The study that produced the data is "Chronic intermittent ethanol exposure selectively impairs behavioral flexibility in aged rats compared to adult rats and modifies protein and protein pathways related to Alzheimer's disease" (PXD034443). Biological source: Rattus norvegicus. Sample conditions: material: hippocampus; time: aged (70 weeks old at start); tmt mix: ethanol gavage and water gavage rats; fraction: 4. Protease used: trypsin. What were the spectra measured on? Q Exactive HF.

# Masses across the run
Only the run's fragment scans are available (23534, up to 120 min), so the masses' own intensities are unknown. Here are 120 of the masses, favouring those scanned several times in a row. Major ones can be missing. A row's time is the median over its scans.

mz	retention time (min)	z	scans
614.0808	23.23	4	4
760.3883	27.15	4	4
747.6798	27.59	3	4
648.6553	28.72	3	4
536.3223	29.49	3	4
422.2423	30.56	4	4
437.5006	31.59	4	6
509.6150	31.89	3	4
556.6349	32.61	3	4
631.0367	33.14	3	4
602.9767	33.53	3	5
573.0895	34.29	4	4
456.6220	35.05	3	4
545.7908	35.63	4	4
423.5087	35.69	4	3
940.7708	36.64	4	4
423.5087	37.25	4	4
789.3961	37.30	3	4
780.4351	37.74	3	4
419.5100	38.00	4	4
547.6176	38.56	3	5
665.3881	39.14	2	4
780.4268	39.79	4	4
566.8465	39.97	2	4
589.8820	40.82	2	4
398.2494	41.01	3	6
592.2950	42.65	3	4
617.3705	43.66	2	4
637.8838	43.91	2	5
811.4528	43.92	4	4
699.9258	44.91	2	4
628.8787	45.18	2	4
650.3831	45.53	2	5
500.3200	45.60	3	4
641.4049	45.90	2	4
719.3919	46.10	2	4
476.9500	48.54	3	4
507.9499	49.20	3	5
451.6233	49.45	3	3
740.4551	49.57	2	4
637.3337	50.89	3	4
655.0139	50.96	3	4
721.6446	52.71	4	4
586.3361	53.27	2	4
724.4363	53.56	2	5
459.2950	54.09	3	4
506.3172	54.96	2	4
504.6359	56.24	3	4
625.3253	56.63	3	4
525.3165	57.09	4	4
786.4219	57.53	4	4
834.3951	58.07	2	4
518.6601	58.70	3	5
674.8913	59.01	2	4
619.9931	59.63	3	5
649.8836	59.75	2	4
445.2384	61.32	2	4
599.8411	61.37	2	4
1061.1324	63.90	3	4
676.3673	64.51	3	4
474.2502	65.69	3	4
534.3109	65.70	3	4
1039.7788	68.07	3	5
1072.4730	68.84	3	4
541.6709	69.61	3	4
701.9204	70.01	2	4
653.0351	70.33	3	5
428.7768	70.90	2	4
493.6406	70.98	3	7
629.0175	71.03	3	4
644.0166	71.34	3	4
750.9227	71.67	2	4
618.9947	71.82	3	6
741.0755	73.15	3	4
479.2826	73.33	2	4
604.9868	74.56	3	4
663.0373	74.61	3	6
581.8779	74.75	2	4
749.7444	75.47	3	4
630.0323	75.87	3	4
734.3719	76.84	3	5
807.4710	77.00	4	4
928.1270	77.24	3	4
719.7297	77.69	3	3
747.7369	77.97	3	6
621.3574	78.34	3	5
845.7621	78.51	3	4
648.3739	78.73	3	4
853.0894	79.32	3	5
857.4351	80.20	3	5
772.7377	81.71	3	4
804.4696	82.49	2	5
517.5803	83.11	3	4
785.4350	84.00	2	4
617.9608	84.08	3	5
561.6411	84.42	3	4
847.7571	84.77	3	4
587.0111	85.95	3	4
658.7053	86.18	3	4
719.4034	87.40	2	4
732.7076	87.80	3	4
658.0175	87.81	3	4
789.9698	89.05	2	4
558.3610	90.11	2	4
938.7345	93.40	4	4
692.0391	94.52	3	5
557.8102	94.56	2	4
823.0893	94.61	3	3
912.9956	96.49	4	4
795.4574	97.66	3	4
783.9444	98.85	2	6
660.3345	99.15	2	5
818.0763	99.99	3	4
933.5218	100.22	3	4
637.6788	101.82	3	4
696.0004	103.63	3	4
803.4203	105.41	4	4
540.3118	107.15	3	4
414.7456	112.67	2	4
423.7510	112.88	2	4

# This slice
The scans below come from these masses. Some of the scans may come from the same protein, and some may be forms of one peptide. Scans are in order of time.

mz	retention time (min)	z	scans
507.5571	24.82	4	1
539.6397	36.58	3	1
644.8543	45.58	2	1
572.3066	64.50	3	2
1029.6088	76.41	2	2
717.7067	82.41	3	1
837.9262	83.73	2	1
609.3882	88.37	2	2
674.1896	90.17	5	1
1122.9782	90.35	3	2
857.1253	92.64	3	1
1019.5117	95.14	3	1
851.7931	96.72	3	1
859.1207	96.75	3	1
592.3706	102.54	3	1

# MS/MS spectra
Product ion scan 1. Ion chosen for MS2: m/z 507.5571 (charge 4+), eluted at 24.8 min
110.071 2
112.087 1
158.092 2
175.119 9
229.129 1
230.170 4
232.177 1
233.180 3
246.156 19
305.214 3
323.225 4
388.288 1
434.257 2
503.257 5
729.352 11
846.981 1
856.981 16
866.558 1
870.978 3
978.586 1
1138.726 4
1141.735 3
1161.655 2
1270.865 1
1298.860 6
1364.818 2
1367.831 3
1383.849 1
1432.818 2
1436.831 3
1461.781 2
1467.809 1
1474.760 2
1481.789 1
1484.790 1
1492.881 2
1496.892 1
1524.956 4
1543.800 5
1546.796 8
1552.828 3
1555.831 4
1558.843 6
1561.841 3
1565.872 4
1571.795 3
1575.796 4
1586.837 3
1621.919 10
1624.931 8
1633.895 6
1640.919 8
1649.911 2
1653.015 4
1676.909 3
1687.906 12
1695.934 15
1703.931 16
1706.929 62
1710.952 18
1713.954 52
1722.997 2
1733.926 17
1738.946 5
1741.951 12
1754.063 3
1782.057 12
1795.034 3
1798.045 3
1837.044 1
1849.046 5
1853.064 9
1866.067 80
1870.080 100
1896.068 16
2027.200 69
Annotated peaks: 112.087 [imm R-NH3]; 158.092 [y1-NH3]; 175.119 [y1]; 229.129 [y2-NH3]; 246.156 [y2]; 305.214 [intact tag]; 434.257 [b1]; 503.257 [y4]; 729.352 [y6]; 866.558 [b2]; 1161.655 [y7]; 1270.865 [a3]; 1298.860 [b3]; 1524.956 [b5]; 1653.015 [b6]; 1754.063 [a7]; 1782.057 [b7]; 2027.200 [precursor]
Proposed peptide: [+304.2071]-EK[+304.2071]K[+304.2071]PEQEAR (0.90)
Source protein: Calmin (Clmn, A0A8I5ZQ75)

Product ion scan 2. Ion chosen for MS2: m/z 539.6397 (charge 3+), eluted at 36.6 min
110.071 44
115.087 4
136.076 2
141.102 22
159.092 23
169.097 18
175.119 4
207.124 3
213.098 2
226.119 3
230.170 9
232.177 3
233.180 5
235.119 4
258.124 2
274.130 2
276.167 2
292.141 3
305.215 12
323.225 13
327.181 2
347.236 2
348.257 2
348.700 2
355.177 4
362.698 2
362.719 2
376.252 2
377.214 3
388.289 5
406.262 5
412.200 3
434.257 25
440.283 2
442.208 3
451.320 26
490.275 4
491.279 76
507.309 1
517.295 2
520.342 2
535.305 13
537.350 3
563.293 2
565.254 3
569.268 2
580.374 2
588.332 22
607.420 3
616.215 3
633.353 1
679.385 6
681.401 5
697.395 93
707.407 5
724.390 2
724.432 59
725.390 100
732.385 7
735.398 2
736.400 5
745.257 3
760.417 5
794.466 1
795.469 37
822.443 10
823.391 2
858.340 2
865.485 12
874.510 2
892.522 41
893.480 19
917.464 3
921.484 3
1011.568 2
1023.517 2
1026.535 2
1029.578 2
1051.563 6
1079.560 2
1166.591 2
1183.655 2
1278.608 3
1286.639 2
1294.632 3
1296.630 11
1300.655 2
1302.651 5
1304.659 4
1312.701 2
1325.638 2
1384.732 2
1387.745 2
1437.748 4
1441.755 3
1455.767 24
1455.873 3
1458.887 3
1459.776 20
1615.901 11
Annotated peaks: 110.071 [imm H]; 141.102 [int PA-CO]; 159.092 [imm W]; 169.097 [int PA]; 207.124 [int PH-CO]; 235.119 [int PH]; 258.124 [int AW]; 292.141 [int GPH]; 305.215 [intact tag]; 355.177 [int PAW]; 362.719 [y3^2]; 406.262 [a1]; 434.257 [b1]; 442.208 [int PAWS]; 451.320 [y1]; 491.279 [b2]; 520.342 [y2-H2O]; 588.332 [b3]; 697.395 [a4]; 707.407 [y3-NH3]; 724.432 [y3]; 725.390 [b4]; 795.469 [y4]; 822.443 [b5]; 865.485 [a6]; 874.510 [y5-H2O]; 892.522 [y5]; 893.480 [b6]; 1011.568 [y6-H2O]; 1029.578 [y6]; 1051.563 [a7]; 1079.560 [b7]; 1166.591 [b8]; 1183.655 [y8]
Proposed peptide: [+304.2071]-EGPHPAWSK[+304.2071] (0.99)
Source protein: Tensin 1 (Tns1, A0A8I6A656)

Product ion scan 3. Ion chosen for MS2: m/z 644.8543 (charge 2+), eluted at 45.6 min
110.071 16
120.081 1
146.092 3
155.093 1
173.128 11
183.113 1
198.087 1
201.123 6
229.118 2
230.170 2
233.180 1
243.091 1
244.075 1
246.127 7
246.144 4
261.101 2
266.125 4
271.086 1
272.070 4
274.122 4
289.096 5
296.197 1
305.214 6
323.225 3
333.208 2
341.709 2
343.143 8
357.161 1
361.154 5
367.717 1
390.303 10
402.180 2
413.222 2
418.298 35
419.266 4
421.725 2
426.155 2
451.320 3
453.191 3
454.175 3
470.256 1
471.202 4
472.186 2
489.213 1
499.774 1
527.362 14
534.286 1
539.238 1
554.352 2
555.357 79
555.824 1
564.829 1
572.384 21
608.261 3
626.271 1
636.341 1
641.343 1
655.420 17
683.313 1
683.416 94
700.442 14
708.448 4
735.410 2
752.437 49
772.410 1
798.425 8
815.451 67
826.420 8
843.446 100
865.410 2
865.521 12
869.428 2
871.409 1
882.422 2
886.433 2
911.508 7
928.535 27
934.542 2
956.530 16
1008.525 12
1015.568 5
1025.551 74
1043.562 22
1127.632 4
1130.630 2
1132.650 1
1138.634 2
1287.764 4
Annotated peaks: 110.071 [imm H]; 173.128 [int IS-CO]; 183.113 [int IS-H2O]; 201.123 [int IS]; 229.118 [y2-NH3]; 246.127 [int C[+57.0215]I-CO]; 246.144 [y2]; 261.101 [int QC[+57.0215]-CO]; 266.125 [int HQ]; 274.122 [int C[+57.0215]I]; 289.096 [int QC[+57.0215]]; 305.214 [intact tag]; 343.143 [int C[+57.0215]IS-H2O]; 361.154 [int C[+57.0215]IS]; 390.303 [a1]; 402.180 [int QC[+57.0215]I]; 413.222 [b4-H2O^2]; 418.298 [b1]; 426.155 [int HQC[+57.0215]]; 470.256 [b5-NH3^2]; 489.213 [int QC[+57.0215]IS]; 527.362 [a2]; 539.238 [int HQC[+57.0215]I]; 555.357 [b2]; 636.341 [precursor-NH3^2]; 655.420 [a3]; 683.416 [b3]; 815.451 [a4]; 826.420 [b4-NH3]; 843.446 [b4]; 871.409 [y7]; 928.535 [a5]; 956.530 [b5]; 1015.568 [a6]; 1025.551 [b6-H2O]; 1043.562 [b6]; 1138.634 [b7-H2O]
Proposed peptide: [+304.2071]-IHQC[+57.0215]ISIN (0.95)
Source protein: Eukaryotic translation initiation factor 3 subunit E (Eif3e, Q641X8)

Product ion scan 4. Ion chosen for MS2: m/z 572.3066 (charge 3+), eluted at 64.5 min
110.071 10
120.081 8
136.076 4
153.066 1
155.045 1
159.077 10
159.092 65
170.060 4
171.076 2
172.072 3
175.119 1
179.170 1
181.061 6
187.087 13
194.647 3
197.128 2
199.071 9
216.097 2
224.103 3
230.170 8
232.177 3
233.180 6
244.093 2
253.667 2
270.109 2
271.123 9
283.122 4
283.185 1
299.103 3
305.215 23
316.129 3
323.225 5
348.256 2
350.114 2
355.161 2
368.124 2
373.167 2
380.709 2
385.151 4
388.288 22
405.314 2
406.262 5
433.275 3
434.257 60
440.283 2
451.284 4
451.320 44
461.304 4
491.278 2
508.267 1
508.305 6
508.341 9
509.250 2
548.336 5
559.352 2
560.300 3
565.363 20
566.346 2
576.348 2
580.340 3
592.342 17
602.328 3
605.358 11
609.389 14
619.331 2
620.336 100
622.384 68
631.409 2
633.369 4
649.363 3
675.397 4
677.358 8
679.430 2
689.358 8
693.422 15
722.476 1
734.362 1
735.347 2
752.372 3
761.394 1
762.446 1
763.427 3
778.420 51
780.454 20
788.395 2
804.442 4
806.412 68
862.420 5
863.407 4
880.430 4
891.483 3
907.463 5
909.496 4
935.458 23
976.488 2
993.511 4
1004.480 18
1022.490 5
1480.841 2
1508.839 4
Annotated peaks: 159.077 [int SA]; 159.092 [imm W]; 172.072 [int GN]; 216.097 [int SAG]; 283.185 [y2^2]; 305.215 [intact tag]; 316.129 [int WE]; 373.167 [int WW]; 406.262 [a1]; 434.257 [b1]; 451.320 [y1]; 548.336 [y2-NH3]; 565.363 [y2]; 592.342 [a2]; 602.328 [b2-H2O]; 605.358 [y3-NH3]; 620.336 [b2]; 622.384 [y3]; 693.422 [y4]; 762.446 [y5-H2O]; 763.427 [y5-NH3]; 778.420 [a3]; 780.454 [y5]; 806.412 [b3]; 891.483 [y6-H2O]; 907.463 [a4]; 909.496 [y6]; 935.458 [b4]; 1004.480 [b5-H2O]; 1022.490 [b5]
Proposed peptide: [+304.2071]-EWWESAGNK[+304.2071] (0.99)
Source protein: ARFGEF family member 3 (Arfgef3, A0A8I5ZMK5)

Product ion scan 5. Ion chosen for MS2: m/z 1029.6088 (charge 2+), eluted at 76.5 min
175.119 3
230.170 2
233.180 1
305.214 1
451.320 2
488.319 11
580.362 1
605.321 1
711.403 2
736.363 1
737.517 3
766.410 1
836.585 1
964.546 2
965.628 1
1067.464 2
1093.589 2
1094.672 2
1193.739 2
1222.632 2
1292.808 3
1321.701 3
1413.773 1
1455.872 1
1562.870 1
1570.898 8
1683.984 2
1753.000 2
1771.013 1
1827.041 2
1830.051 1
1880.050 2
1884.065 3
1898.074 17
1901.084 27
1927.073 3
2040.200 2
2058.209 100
Annotated peaks: 175.119 [y1]; 305.214 [intact tag]; 488.319 [y4]; 737.517 [b1]; 766.410 [y6]; 836.585 [b2]; 964.546 [y8]; 965.628 [b3]; 1093.589 [y9]; 1094.672 [b4]; 1193.739 [b5]; 1222.632 [y10]; 1292.808 [b6]; 1321.701 [y11]; 1455.872 [b7]; 1570.898 [b8]; 1683.984 [b9]; 1753.000 [b10-H2O]; 1771.013 [b10]; 2058.209 [precursor]
Proposed peptide: [+304.2071]-K[+304.2071]VEEVVYDLSIR (0.99)
Source protein: Translin (Tsn, E9PT79)

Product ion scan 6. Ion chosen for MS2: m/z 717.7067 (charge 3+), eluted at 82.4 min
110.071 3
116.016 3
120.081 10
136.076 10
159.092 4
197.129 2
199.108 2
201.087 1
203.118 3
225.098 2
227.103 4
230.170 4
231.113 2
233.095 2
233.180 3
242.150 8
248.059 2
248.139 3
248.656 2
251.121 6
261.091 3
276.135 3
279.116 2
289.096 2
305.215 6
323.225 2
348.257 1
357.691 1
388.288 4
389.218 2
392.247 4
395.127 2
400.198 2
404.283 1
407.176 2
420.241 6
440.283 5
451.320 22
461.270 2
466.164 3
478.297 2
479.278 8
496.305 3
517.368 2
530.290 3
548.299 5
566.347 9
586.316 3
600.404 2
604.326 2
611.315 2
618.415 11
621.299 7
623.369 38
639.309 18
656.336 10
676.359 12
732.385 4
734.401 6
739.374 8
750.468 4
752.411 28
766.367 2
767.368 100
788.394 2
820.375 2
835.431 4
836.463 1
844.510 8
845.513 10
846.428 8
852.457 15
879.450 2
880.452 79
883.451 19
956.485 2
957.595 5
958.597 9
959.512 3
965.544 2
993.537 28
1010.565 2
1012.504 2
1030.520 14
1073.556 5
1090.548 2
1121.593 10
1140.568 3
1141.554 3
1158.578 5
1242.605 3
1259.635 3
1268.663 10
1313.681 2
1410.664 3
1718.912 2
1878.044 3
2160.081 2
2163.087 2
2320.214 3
Annotated peaks: 120.081 [imm F]; 233.095 [int ME-CO]; 242.150 [int QI]; 248.139 [int QF-CO]; 251.121 [int FM-CO]; 261.091 [int ME]; 276.135 [int QF]; 279.116 [int FM]; 289.096 [int C[+57.0215]Q]; 305.215 [intact tag]; 389.218 [int IQF]; 392.247 [b1]; 407.176 [int QFM]; 451.320 [y1]; 461.270 [b2-H2O]; 479.278 [b2]; 566.347 [y2]; 611.315 [a3]; 621.299 [b3-H2O]; 623.369 [y3]; 639.309 [b3]; 734.401 [y4-H2O]; 739.374 [a4]; 752.411 [y4]; 767.368 [b4]; 852.457 [a5]; 880.452 [b5]; 883.451 [y5]; 965.544 [a6]; 993.537 [b6]; 1012.504 [y6-H2O]; 1030.520 [y6]; 1121.593 [b7]; 1140.568 [y7-H2O]; 1141.554 [y7-NH3]; 1158.578 [y7]; 1268.663 [b8]
Proposed peptide: [+304.2071]-SSC[+57.0215]QIIQFMEGDK[+304.2071] (0.99)
Source protein: DDB1- and CUL4-associated factor 8 (Dcaf8, Q5U2M6)

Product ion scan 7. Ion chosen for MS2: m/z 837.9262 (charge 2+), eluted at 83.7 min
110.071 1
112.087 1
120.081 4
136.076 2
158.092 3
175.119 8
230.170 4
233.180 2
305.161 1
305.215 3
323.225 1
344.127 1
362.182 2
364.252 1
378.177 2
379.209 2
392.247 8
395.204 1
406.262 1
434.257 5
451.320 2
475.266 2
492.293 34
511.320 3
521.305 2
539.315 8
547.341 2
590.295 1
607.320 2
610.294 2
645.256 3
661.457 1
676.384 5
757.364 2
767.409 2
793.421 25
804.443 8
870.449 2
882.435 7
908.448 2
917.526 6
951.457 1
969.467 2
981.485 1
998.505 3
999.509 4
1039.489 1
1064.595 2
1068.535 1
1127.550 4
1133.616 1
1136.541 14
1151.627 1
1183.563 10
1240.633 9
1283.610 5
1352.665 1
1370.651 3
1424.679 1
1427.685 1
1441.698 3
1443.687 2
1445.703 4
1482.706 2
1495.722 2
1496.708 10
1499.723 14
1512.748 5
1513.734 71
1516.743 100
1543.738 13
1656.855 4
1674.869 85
Annotated peaks: 112.087 [imm R-NH3]; 120.081 [imm F]; 158.092 [y1-NH3]; 175.119 [y1]; 305.161 [y2-NH3]; 305.215 [intact tag]; 344.127 [int PMD]; 362.182 [y3-NH3]; 364.252 [a1]; 379.209 [y3]; 392.247 [b1]; 475.266 [y4-NH3]; 492.293 [y4]; 511.320 [a2]; 521.305 [b2-H2O]; 539.315 [b2]; 590.295 [y5-NH3]; 607.320 [y5]; 645.256 [int PMDSVD]; 767.409 [b4]; 793.421 [y7]; 882.435 [b5]; 908.448 [y8]; 951.457 [b6-H2O]; 969.467 [b6]; 1039.489 [y9]; 1068.535 [b7]; 1136.541 [y10]; 1183.563 [b8]; 1283.610 [y11]
Proposed peptide: [+304.2071]-SFPMDSVDIGFR (0.99)
Source protein: Auxilin (Dnajc6, A0A8I6AMT9)

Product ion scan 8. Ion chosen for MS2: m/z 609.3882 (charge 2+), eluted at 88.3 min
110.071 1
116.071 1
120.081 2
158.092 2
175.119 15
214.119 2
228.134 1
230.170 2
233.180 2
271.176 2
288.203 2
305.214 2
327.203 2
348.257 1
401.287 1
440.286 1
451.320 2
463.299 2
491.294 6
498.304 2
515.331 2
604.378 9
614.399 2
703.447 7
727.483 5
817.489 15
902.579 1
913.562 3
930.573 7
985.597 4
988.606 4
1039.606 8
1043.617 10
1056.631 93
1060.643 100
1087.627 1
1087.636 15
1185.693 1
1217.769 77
Annotated peaks: 158.092 [y1-NH3]; 175.119 [y1]; 271.176 [y2-NH3]; 288.203 [y2]; 305.214 [intact tag]; 401.287 [y3]; 463.299 [a1]; 491.294 [b1]; 498.304 [y4-NH3]; 515.331 [y4]; 604.378 [b2]; 614.399 [y5]; 703.447 [b3]; 727.483 [y6]; 817.489 [b4]; 902.579 [a5]; 930.573 [b5]; 1217.769 [precursor]
Proposed peptide: [+304.2071]-WIVNLIR (0.99)
Source protein: Eukaryotic translation initiation factor 3 subunit E (Eif3e, Q641X8)

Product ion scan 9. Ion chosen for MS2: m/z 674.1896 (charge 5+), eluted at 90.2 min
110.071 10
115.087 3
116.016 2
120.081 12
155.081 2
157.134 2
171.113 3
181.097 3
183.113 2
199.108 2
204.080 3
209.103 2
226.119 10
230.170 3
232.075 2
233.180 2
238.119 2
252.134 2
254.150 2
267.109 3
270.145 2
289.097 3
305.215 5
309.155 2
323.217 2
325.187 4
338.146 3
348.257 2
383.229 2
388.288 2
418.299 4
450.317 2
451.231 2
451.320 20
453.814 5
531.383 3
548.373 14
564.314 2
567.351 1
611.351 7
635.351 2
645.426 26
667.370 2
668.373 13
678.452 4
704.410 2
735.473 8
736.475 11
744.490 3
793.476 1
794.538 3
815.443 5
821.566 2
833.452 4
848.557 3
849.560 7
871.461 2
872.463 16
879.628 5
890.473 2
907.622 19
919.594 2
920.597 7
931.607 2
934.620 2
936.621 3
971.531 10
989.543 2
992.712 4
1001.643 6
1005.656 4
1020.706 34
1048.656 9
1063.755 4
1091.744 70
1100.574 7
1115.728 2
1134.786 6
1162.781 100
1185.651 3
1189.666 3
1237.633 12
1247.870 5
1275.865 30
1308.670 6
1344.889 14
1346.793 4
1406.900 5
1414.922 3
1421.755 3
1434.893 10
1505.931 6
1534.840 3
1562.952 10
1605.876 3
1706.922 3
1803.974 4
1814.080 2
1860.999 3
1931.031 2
Annotated peaks: 110.071 [imm H]; 120.081 [imm F]; 155.081 [int GP]; 171.113 [int GL]; 181.097 [int PT-H2O]; 199.108 [int PT]; 204.080 [int C[+57.0215]A-CO]; 209.103 [int AH]; 226.119 [int AGP]; 232.075 [int C[+57.0215]A]; 252.134 [int PTA-H2O]; 267.109 [int HE]; 270.145 [int PTA]; 289.097 [int C[+57.0215]AG]; 305.215 [intact tag]; 338.146 [int AHE]; 383.229 [int PTAL]; 451.231 [int LAHE]; 451.320 [y1]; 567.351 [int PTALLA]; 611.351 [y2]; 668.373 [y3]; 794.538 [b2]; 815.443 [y4]; 872.463 [y5]; 879.628 [a3]; 907.622 [b3]; 971.531 [y6]; 992.712 [a4]; 1020.706 [b4]; 1063.755 [a5]; 1091.744 [b5]; 1100.574 [y7]; 1134.786 [a6]; 1162.781 [b6]; 1237.633 [y8]; 1247.870 [a7]; 1275.865 [b7]; 1308.670 [y9]; 1421.755 [y10]; 1534.840 [y11]; 1605.876 [y12]; 1706.922 [y13]; 1803.974 [y14]; 1860.999 [y15]
Proposed peptide: [+304.2071]-K[+304.2071]GLIAAIC[+57.0215]AGPTALLAHEVGFGC[+57.0215]K[+304.2071] (0.99)
Source protein: Parkinson disease protein 7 homolog (Park7, O88767)
Probable second peptide in the scan: [+304.2071]-LLFGIAQPQVPPK[+304.2071] [z=3] - 531.383 [b2]; 548.373 [y2]; 645.426 [y3]; 678.452 [b3]; 735.473 [b4]; 744.490 [y4]; 848.557 [b5]; 919.594 [b6]

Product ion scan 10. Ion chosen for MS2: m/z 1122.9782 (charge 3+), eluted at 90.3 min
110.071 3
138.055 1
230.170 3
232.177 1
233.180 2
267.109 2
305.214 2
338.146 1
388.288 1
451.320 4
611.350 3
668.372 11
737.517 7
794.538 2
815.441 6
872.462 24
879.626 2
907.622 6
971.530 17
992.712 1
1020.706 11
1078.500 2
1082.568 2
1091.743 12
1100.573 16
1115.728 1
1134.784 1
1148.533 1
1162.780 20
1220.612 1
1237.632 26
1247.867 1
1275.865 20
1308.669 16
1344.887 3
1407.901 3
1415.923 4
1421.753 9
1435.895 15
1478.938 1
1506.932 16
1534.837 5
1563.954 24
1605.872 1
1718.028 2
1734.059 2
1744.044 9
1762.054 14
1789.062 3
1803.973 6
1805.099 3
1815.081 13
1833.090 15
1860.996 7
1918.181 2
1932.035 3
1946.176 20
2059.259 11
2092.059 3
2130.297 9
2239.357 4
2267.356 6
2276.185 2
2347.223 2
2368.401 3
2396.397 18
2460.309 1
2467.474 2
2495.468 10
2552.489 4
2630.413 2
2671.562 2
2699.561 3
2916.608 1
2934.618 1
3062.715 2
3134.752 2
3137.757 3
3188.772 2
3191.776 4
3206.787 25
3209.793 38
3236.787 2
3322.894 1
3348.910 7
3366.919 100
The same neutral mass as scan 9, at another charge and at about the same time. The peaks in common include that scan's y7, y8, y9, y10, y11, y12, y14 and y15.
Annotated peaks: 110.071 [imm H]; 267.109 [int HE]; 305.214 [intact tag]; 338.146 [int AHE]; 451.320 [y1]; 611.350 [y2]; 668.372 [y3]; 737.517 [b1]; 794.538 [b2]; 815.441 [y4]; 872.462 [y5]; 879.626 [a3]; 907.622 [b3]; 971.530 [y6]; 992.712 [a4]; 1020.706 [b4]; 1082.568 [y7-H2O]; 1091.743 [b5]; 1100.573 [y7]; 1134.784 [a6]; 1162.780 [b6]; 1220.612 [y8-NH3]; 1237.632 [y8]; 1247.867 [a7]; 1275.865 [b7]; 1308.669 [y9]; 1407.901 [a8]; 1421.753 [y10]; 1435.895 [b8]; 1478.938 [a9]; 1506.932 [b9]; 1534.837 [y11]; 1563.954 [b10]; 1605.872 [y12]; 1734.059 [a12]; 1744.044 [b12-H2O]; 1762.054 [b12]; 1803.973 [y14]; 1805.099 [a13]; 1815.081 [b13-H2O]; 1833.090 [b13]; 1860.996 [y15]; 1918.181 [a14]; 1932.035 [y16]; 1946.176 [b14]; 2059.259 [b15]; 2092.059 [y17]; 2130.297 [b16]; 2239.357 [a17]; 2267.356 [b17]; 2276.185 [y19]; 2347.223 [y20]; 2368.401 [a18]; 2396.397 [b18]; 2460.309 [y21]; 2467.474 [a19]; 2495.468 [b19]; 2552.489 [b20]; 2630.413 [y23]; 2671.562 [a21]; 2699.561 [b21]; 2916.608 [b23]; 3366.919 [precursor]
Proposed peptide: [+304.2071]-K[+304.2071]GLIAAIC[+57.0215]AGPTALLAHEVGFGC[+57.0215]K[+304.2071] (0.99)
Source protein: Parkinson disease protein 7 homolog (Park7, O88767)

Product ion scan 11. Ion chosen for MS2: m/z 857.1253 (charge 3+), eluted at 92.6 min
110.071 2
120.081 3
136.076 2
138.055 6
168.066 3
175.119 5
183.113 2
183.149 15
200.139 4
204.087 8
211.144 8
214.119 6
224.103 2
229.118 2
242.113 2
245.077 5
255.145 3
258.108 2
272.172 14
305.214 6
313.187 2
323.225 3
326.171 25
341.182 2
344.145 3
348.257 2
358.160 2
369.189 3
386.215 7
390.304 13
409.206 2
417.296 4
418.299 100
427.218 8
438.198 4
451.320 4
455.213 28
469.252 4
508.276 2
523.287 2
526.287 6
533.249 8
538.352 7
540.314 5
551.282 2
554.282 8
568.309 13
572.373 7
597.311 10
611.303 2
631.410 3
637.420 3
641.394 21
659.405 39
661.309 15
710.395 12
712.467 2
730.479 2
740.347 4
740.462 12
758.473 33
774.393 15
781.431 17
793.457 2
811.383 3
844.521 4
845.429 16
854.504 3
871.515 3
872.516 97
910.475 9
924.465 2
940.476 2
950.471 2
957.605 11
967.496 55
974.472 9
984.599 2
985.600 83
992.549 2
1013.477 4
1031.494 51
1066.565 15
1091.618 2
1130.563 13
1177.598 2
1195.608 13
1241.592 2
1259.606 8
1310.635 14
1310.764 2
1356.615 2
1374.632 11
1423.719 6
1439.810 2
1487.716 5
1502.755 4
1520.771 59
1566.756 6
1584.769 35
Annotated peaks: 175.119 [y1]; 183.149 [int IP-CO]; 211.144 [int IP]; 214.119 [int VN]; 224.103 [int PGS-H2O]; 229.118 [int LD]; 242.113 [int PGS]; 245.077 [int DE]; 255.145 [y2-NH3]; 258.108 [int GEA]; 272.172 [y2]; 305.214 [intact tag]; 313.187 [int ALQ]; 326.171 [int PLD]; 341.182 [int PGSV]; 344.145 [int DEV]; 358.160 [int LDE]; 369.189 [y3-NH3]; 386.215 [y3]; 390.304 [a1]; 418.299 [b1]; 455.213 [int PLDE]; 469.252 [y4-CH4SO]; 533.249 [y4]; 554.282 [int PLDEV]; 568.309 [int PGSVNI]; 572.373 [b3]; 597.311 [y5-CH4SO]; 611.303 [int PLDEVG]; 631.410 [a4]; 641.394 [b4-H2O]; 659.405 [b4]; 661.309 [y5]; 710.395 [y6-CH4SO]; 730.479 [a5]; 740.462 [b5-H2O]; 758.473 [b5]; 774.393 [y6]; 781.431 [y7-CH4SO]; 844.521 [a6]; 845.429 [y7]; 854.504 [b6-H2O]; 872.516 [b6]; 910.475 [y8-CH4SO]; 957.605 [a7]; 967.496 [y9-CH4SO]; 974.472 [y8]; 985.600 [b7]; 1013.477 [y9-H2O]; 1031.494 [y9]; 1066.565 [y10-CH4SO]; 1130.563 [y10]; 1195.608 [y11-CH4SO]; 1241.592 [y11-H2O]; 1259.606 [y11]; 1310.635 [y12-CH4SO]; 1310.764 [b10]; 1356.615 [y12-H2O]; 1374.632 [y12]; 1423.719 [y13-CH4SO]; 1439.810 [b11]; 1487.716 [y13]; 1520.771 [y14-CH4SO]; 1566.756 [y14-H2O]; 1584.769 [y14]
Proposed peptide: [+304.2071]-IPGSVNIPLDEVGEALQM[+15.9949]NPR (0.99)
Source protein: Thiosulfate sulfurtransferase like domain containing 3 (Tstd3, A0ABK0LHM8)

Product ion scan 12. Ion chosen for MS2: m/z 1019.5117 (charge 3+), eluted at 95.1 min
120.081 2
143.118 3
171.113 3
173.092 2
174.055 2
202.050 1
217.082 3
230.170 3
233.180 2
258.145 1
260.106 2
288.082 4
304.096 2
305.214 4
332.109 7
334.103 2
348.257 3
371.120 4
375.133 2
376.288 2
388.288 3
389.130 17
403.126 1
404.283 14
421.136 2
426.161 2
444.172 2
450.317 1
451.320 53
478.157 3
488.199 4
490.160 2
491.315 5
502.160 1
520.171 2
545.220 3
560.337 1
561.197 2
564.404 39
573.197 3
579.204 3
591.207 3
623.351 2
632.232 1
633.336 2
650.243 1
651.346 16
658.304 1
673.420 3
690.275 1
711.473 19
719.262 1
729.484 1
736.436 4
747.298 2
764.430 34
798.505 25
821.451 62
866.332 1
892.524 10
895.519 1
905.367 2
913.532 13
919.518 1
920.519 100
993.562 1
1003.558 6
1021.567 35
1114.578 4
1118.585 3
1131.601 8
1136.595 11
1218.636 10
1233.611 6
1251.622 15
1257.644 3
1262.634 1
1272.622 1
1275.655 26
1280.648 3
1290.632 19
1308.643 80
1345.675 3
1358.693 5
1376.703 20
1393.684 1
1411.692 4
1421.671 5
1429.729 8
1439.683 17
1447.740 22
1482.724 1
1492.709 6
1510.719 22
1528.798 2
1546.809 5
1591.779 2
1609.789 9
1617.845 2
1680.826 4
Annotated peaks: 120.081 [imm F]; 143.118 [int LG-CO]; 171.113 [int LG]; 173.092 [int AT]; 217.082 [int TD]; 258.145 [int GVT]; 260.106 [int GMA]; 288.082 [int DDG]; 304.096 [int DGM]; 305.214 [intact tag]; 332.109 [int TDD]; 334.103 [int W[+31.9898]D]; 375.133 [int DGMA]; 376.288 [a1]; 389.130 [int TDDG]; 403.126 [int SW[+31.9898]D-H2O]; 404.283 [b1]; 421.136 [int SW[+31.9898]D]; 451.320 [y1]; 478.157 [int GSW[+31.9898]D]; 491.315 [b2]; 564.404 [y2]; 623.351 [a3]; 633.336 [b3-H2O]; 651.346 [b3]; 711.473 [y3]; 736.436 [a4]; 764.430 [b4]; 798.505 [y4]; 821.451 [b5]; 892.524 [a6]; 895.519 [y5-H2O]; 913.532 [y5]; 920.519 [b6]; 1003.558 [b7-H2O]; 1021.567 [b7]; 1114.578 [y6-NH3]; 1118.585 [b8-H2O]; 1131.601 [y6]; 1136.595 [b8]; 1218.636 [y7]; 1233.611 [b9-H2O]; 1251.622 [b9]; 1257.644 [y8-H2O]; 1275.655 [y8]; 1280.648 [a10]; 1290.632 [b10-H2O]; 1308.643 [b10]; 1358.693 [y9-H2O]; 1376.703 [y9]; 1411.692 [a11]; 1421.671 [b11-H2O]; 1429.729 [y10-H2O]; 1439.683 [b11]; 1447.740 [y10]; 1482.724 [a12]; 1492.709 [b12-H2O]; 1510.719 [b12]; 1528.798 [y11-H2O]; 1546.809 [y11]; 1591.779 [b13-H2O]; 1609.789 [b13]; 1617.845 [y12]; 1680.826 [b14]
Proposed peptide: [+304.2071]-VSC[+57.0215]LGVTDDGMAVATGSW[+31.9898]DSFLK[+304.2071] (0.90)
Source protein: Guanine nucleotide-binding protein G(I)/G(S)/G(T) subunit beta-2 (Gnb2, P54313) (or a close relative)

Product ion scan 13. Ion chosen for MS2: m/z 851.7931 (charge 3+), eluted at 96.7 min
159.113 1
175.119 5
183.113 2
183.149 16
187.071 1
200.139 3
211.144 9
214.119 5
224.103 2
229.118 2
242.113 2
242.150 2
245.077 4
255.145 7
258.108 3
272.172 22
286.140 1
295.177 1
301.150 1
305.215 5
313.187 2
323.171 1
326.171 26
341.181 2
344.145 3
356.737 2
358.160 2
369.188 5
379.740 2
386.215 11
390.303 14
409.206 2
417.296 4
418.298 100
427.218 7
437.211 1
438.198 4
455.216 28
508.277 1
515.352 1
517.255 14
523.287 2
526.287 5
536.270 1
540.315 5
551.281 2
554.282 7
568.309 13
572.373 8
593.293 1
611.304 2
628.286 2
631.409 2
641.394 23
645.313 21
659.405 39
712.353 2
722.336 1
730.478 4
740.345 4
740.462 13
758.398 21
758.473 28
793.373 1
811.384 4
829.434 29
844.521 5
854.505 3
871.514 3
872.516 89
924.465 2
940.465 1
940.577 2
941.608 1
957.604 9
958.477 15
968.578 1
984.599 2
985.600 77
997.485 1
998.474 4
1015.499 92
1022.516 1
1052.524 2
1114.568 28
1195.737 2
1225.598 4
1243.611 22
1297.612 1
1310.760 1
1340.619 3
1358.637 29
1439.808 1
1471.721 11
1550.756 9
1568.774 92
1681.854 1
Against scan 11, the neutral mass is about 16.00 Da lighter. The peaks in common include that scan's b5, b6, b7, b10, b11, y1, y2 and y3. Moved by the same mass: that scan's y4 to 517.255, y5 to 645.313, y6 to 758.398, y7 to 829.434, y8 to 958.477.
Annotated peaks: 175.119 [y1]; 183.149 [int IP-CO]; 187.071 [int GE]; 211.144 [int IP]; 214.119 [int VN]; 224.103 [int PGS-H2O]; 229.118 [int LD]; 242.113 [int PGS]; 242.150 [int LQ]; 245.077 [int DE]; 255.145 [y2-NH3]; 258.108 [int GEA]; 272.172 [y2]; 286.140 [int EVG]; 301.150 [int SVN]; 305.215 [intact tag]; 313.187 [int ALQ]; 326.171 [int PLD]; 341.181 [int PGSV]; 344.145 [int DEV]; 358.160 [int LDE]; 369.188 [y3-NH3]; 386.215 [y3]; 390.303 [a1]; 418.298 [b1]; 455.216 [int PLDE]; 515.352 [b2]; 517.255 [y4]; 554.282 [int PLDEV]; 568.309 [int PGSVNI]; 572.373 [b3]; 611.304 [int PLDEVG]; 628.286 [y5-NH3]; 631.409 [a4]; 641.394 [b4-H2O]; 645.313 [y5]; 659.405 [b4]; 730.478 [a5]; 740.462 [b5-H2O]; 758.398 [y6]; 758.473 [b5]; 829.434 [y7]; 844.521 [a6]; 854.505 [b6-H2O]; 872.516 [b6]; 940.465 [y8-H2O]; 957.604 [a7]; 958.477 [y8]; 968.578 [b7-NH3]; 985.600 [b7]; 997.485 [y9-H2O]; 998.474 [y9-NH3]; 1015.499 [y9]; 1114.568 [y10]; 1195.737 [b9]; 1225.598 [y11-H2O]; 1243.611 [y11]; 1310.760 [b10]; 1340.619 [y12-H2O]; 1358.637 [y12]; 1439.808 [b11]; 1471.721 [y13]; 1550.756 [y14-H2O]; 1568.774 [y14]; 1681.854 [y15]
Proposed peptide: [+304.2071]-IPGSVNIPLDEVGEALQMNPR (0.99)
Source protein: Thiosulfate sulfurtransferase like domain containing 3 (Tstd3, A0ABK0LHM8)

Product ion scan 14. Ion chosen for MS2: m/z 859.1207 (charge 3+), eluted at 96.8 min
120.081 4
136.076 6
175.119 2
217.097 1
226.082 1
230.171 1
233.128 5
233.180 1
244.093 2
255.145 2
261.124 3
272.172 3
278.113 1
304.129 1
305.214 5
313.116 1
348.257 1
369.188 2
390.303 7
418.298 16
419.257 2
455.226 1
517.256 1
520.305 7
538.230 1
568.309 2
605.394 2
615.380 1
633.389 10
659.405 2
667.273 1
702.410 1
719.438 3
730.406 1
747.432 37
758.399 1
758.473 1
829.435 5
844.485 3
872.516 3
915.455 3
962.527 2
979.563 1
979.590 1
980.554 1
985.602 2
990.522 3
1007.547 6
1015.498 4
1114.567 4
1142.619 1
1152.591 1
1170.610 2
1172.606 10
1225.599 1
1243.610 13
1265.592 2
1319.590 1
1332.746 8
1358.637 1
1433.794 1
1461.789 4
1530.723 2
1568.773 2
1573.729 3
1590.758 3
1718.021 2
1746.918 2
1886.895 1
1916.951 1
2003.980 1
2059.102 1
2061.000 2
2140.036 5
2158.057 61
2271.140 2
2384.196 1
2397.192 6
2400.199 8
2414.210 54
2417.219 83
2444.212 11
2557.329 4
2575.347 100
Against scan 13, the neutral mass is about 21.98 Da heavier. Shared peaks include that scan's y1, y2, y4, y6, y7, y9, y10 and y11. Shifted by that mass: scan 13's b10 to 1332.746, b11 to 1461.789, y14 to 1590.758.
Annotated peaks: 175.119 [y1]; 255.145 [y2-NH3]; 272.172 [y2]; 305.214 [intact tag]; 369.188 [y3-NH3]; 390.303 [a1]; 418.298 [b1]; 455.226 [int PGSVN]; 517.256 [y4]; 568.309 [int PGSVNI]; 659.405 [b4]; 758.399 [y6]; 758.473 [b5]; 829.435 [y7]; 872.516 [b6]; 985.602 [b7]; 1015.498 [y9]; 1114.567 [y10]; 1225.599 [y11-H2O]; 1243.610 [y11]; 1332.746 [b10]; 1433.794 [a11]; 1461.789 [b11]; 1573.729 [y14-NH3]; 1590.758 [y14]; 1746.918 [b14]; 1916.951 [y17]; 2003.980 [y18]; 2059.102 [b17]; 2061.000 [y19]; 2140.036 [y20-H2O]; 2158.057 [y20]; 2384.196 [b20-NH3]; 2575.347 [precursor]
Proposed peptide: [+304.2071]-IPGSVNIPLDEVGEALQMNPR plus a sodium ion in place of a proton (+21.982 Da), site not determined (0.90)
Source protein: Thiosulfate sulfurtransferase like domain containing 3 (Tstd3, A0ABK0LHM8)

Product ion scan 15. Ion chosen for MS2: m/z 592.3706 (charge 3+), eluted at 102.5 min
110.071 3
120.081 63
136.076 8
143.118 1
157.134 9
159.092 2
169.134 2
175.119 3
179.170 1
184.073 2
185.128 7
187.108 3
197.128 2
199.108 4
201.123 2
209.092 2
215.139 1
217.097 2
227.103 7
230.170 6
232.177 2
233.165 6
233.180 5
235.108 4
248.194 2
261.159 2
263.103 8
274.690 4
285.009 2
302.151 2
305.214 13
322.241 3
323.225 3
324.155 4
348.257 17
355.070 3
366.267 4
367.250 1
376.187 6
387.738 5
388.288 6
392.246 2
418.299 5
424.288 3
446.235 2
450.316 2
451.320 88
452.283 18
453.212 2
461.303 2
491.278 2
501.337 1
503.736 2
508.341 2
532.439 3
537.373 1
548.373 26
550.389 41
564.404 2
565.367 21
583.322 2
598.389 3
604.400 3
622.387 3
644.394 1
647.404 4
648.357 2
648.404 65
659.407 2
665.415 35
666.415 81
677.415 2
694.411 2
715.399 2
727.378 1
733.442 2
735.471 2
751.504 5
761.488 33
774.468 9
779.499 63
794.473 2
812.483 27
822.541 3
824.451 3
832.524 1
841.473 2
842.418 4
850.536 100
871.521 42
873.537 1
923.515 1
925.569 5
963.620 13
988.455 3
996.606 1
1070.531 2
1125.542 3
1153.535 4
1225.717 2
Annotated peaks: 120.081 [imm F]; 157.134 [int LA-CO]; 185.128 [int LA]; 197.128 [int IT-H2O]; 215.139 [int IT]; 233.165 [int LF-CO]; 235.108 [int FD-CO]; 261.159 [int LF]; 263.103 [int FD]; 305.214 [intact tag]; 376.187 [int LFD]; 424.288 [a1]; 451.320 [y1]; 452.283 [b1]; 537.373 [a2]; 550.389 [y2]; 565.367 [b2]; 647.404 [y3-H2O]; 648.404 [b3-H2O]; 665.415 [y3]; 666.415 [b3]; 751.504 [a4]; 761.488 [b4-H2O]; 779.499 [b4]; 794.473 [y4-H2O]; 812.483 [y4]; 822.541 [a5]; 832.524 [b5-H2O]; 850.536 [b5]; 925.569 [y5]; 963.620 [b6]; 996.606 [y6]; 1225.717 [b8]
Proposed peptide: [+304.2071]-FITLALFDVK[+304.2071] (0.99)
Source protein: Dedicator of cytokinesis 11 (Dock11, A0A0G2JV16)

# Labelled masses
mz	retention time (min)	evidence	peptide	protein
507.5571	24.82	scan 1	[+304.2071]-EK[+304.2071]K[+304.2071]PEQEAR	Clmn
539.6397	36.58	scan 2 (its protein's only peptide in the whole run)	[+304.2071]-EGPHPAWSK[+304.2071]	Tns1 (rests on one peptide)
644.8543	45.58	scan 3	[+304.2071]-IHQC[+57.0215]ISIN	Eif3e
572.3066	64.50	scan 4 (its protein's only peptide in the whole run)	[+304.2071]-EWWESAGNK[+304.2071]	Arfgef3 (rests on one peptide)
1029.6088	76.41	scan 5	[+304.2071]-K[+304.2071]VEEVVYDLSIR	Tsn
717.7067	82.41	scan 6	[+304.2071]-SSC[+57.0215]QIIQFMEGDK[+304.2071]	Dcaf8
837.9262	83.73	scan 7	[+304.2071]-SFPMDSVDIGFR	Dnajc6
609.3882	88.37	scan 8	[+304.2071]-WIVNLIR	Eif3e
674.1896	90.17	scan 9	[+304.2071]-K[+304.2071]GLIAAIC[+57.0215]AGPTALLAHEVGFGC[+57.0215]K[+304.2071]	Park7
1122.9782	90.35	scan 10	[+304.2071]-K[+304.2071]GLIAAIC[+57.0215]AGPTALLAHEVGFGC[+57.0215]K[+304.2071]	Park7
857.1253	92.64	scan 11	[+304.2071]-IPGSVNIPLDEVGEALQM[+15.9949]NPR	Tstd3
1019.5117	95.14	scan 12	[+304.2071]-VSC[+57.0215]LGVTDDGMAVATGSW[+31.9898]DSFLK[+304.2071]	Gnb2 (or a close relative)
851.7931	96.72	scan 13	[+304.2071]-IPGSVNIPLDEVGEALQMNPR	Tstd3
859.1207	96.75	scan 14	[+304.2071]-IPGSVNIPLDEVGEALQMNPR and a sodium ion in place of a proton (+21.982 Da), position not fixed by the fragments	Tstd3
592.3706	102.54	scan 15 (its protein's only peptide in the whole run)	[+304.2071]-FITLALFDVK[+304.2071]	Dock11 (rests on one peptide)

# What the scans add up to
- Scans 3 and 8: 2 peptides of Eukaryotic translation initiation factor 3 subunit E (Eif3e, Q641X8). These scans cover residues 347-354 and 370-376 of its 445 residues.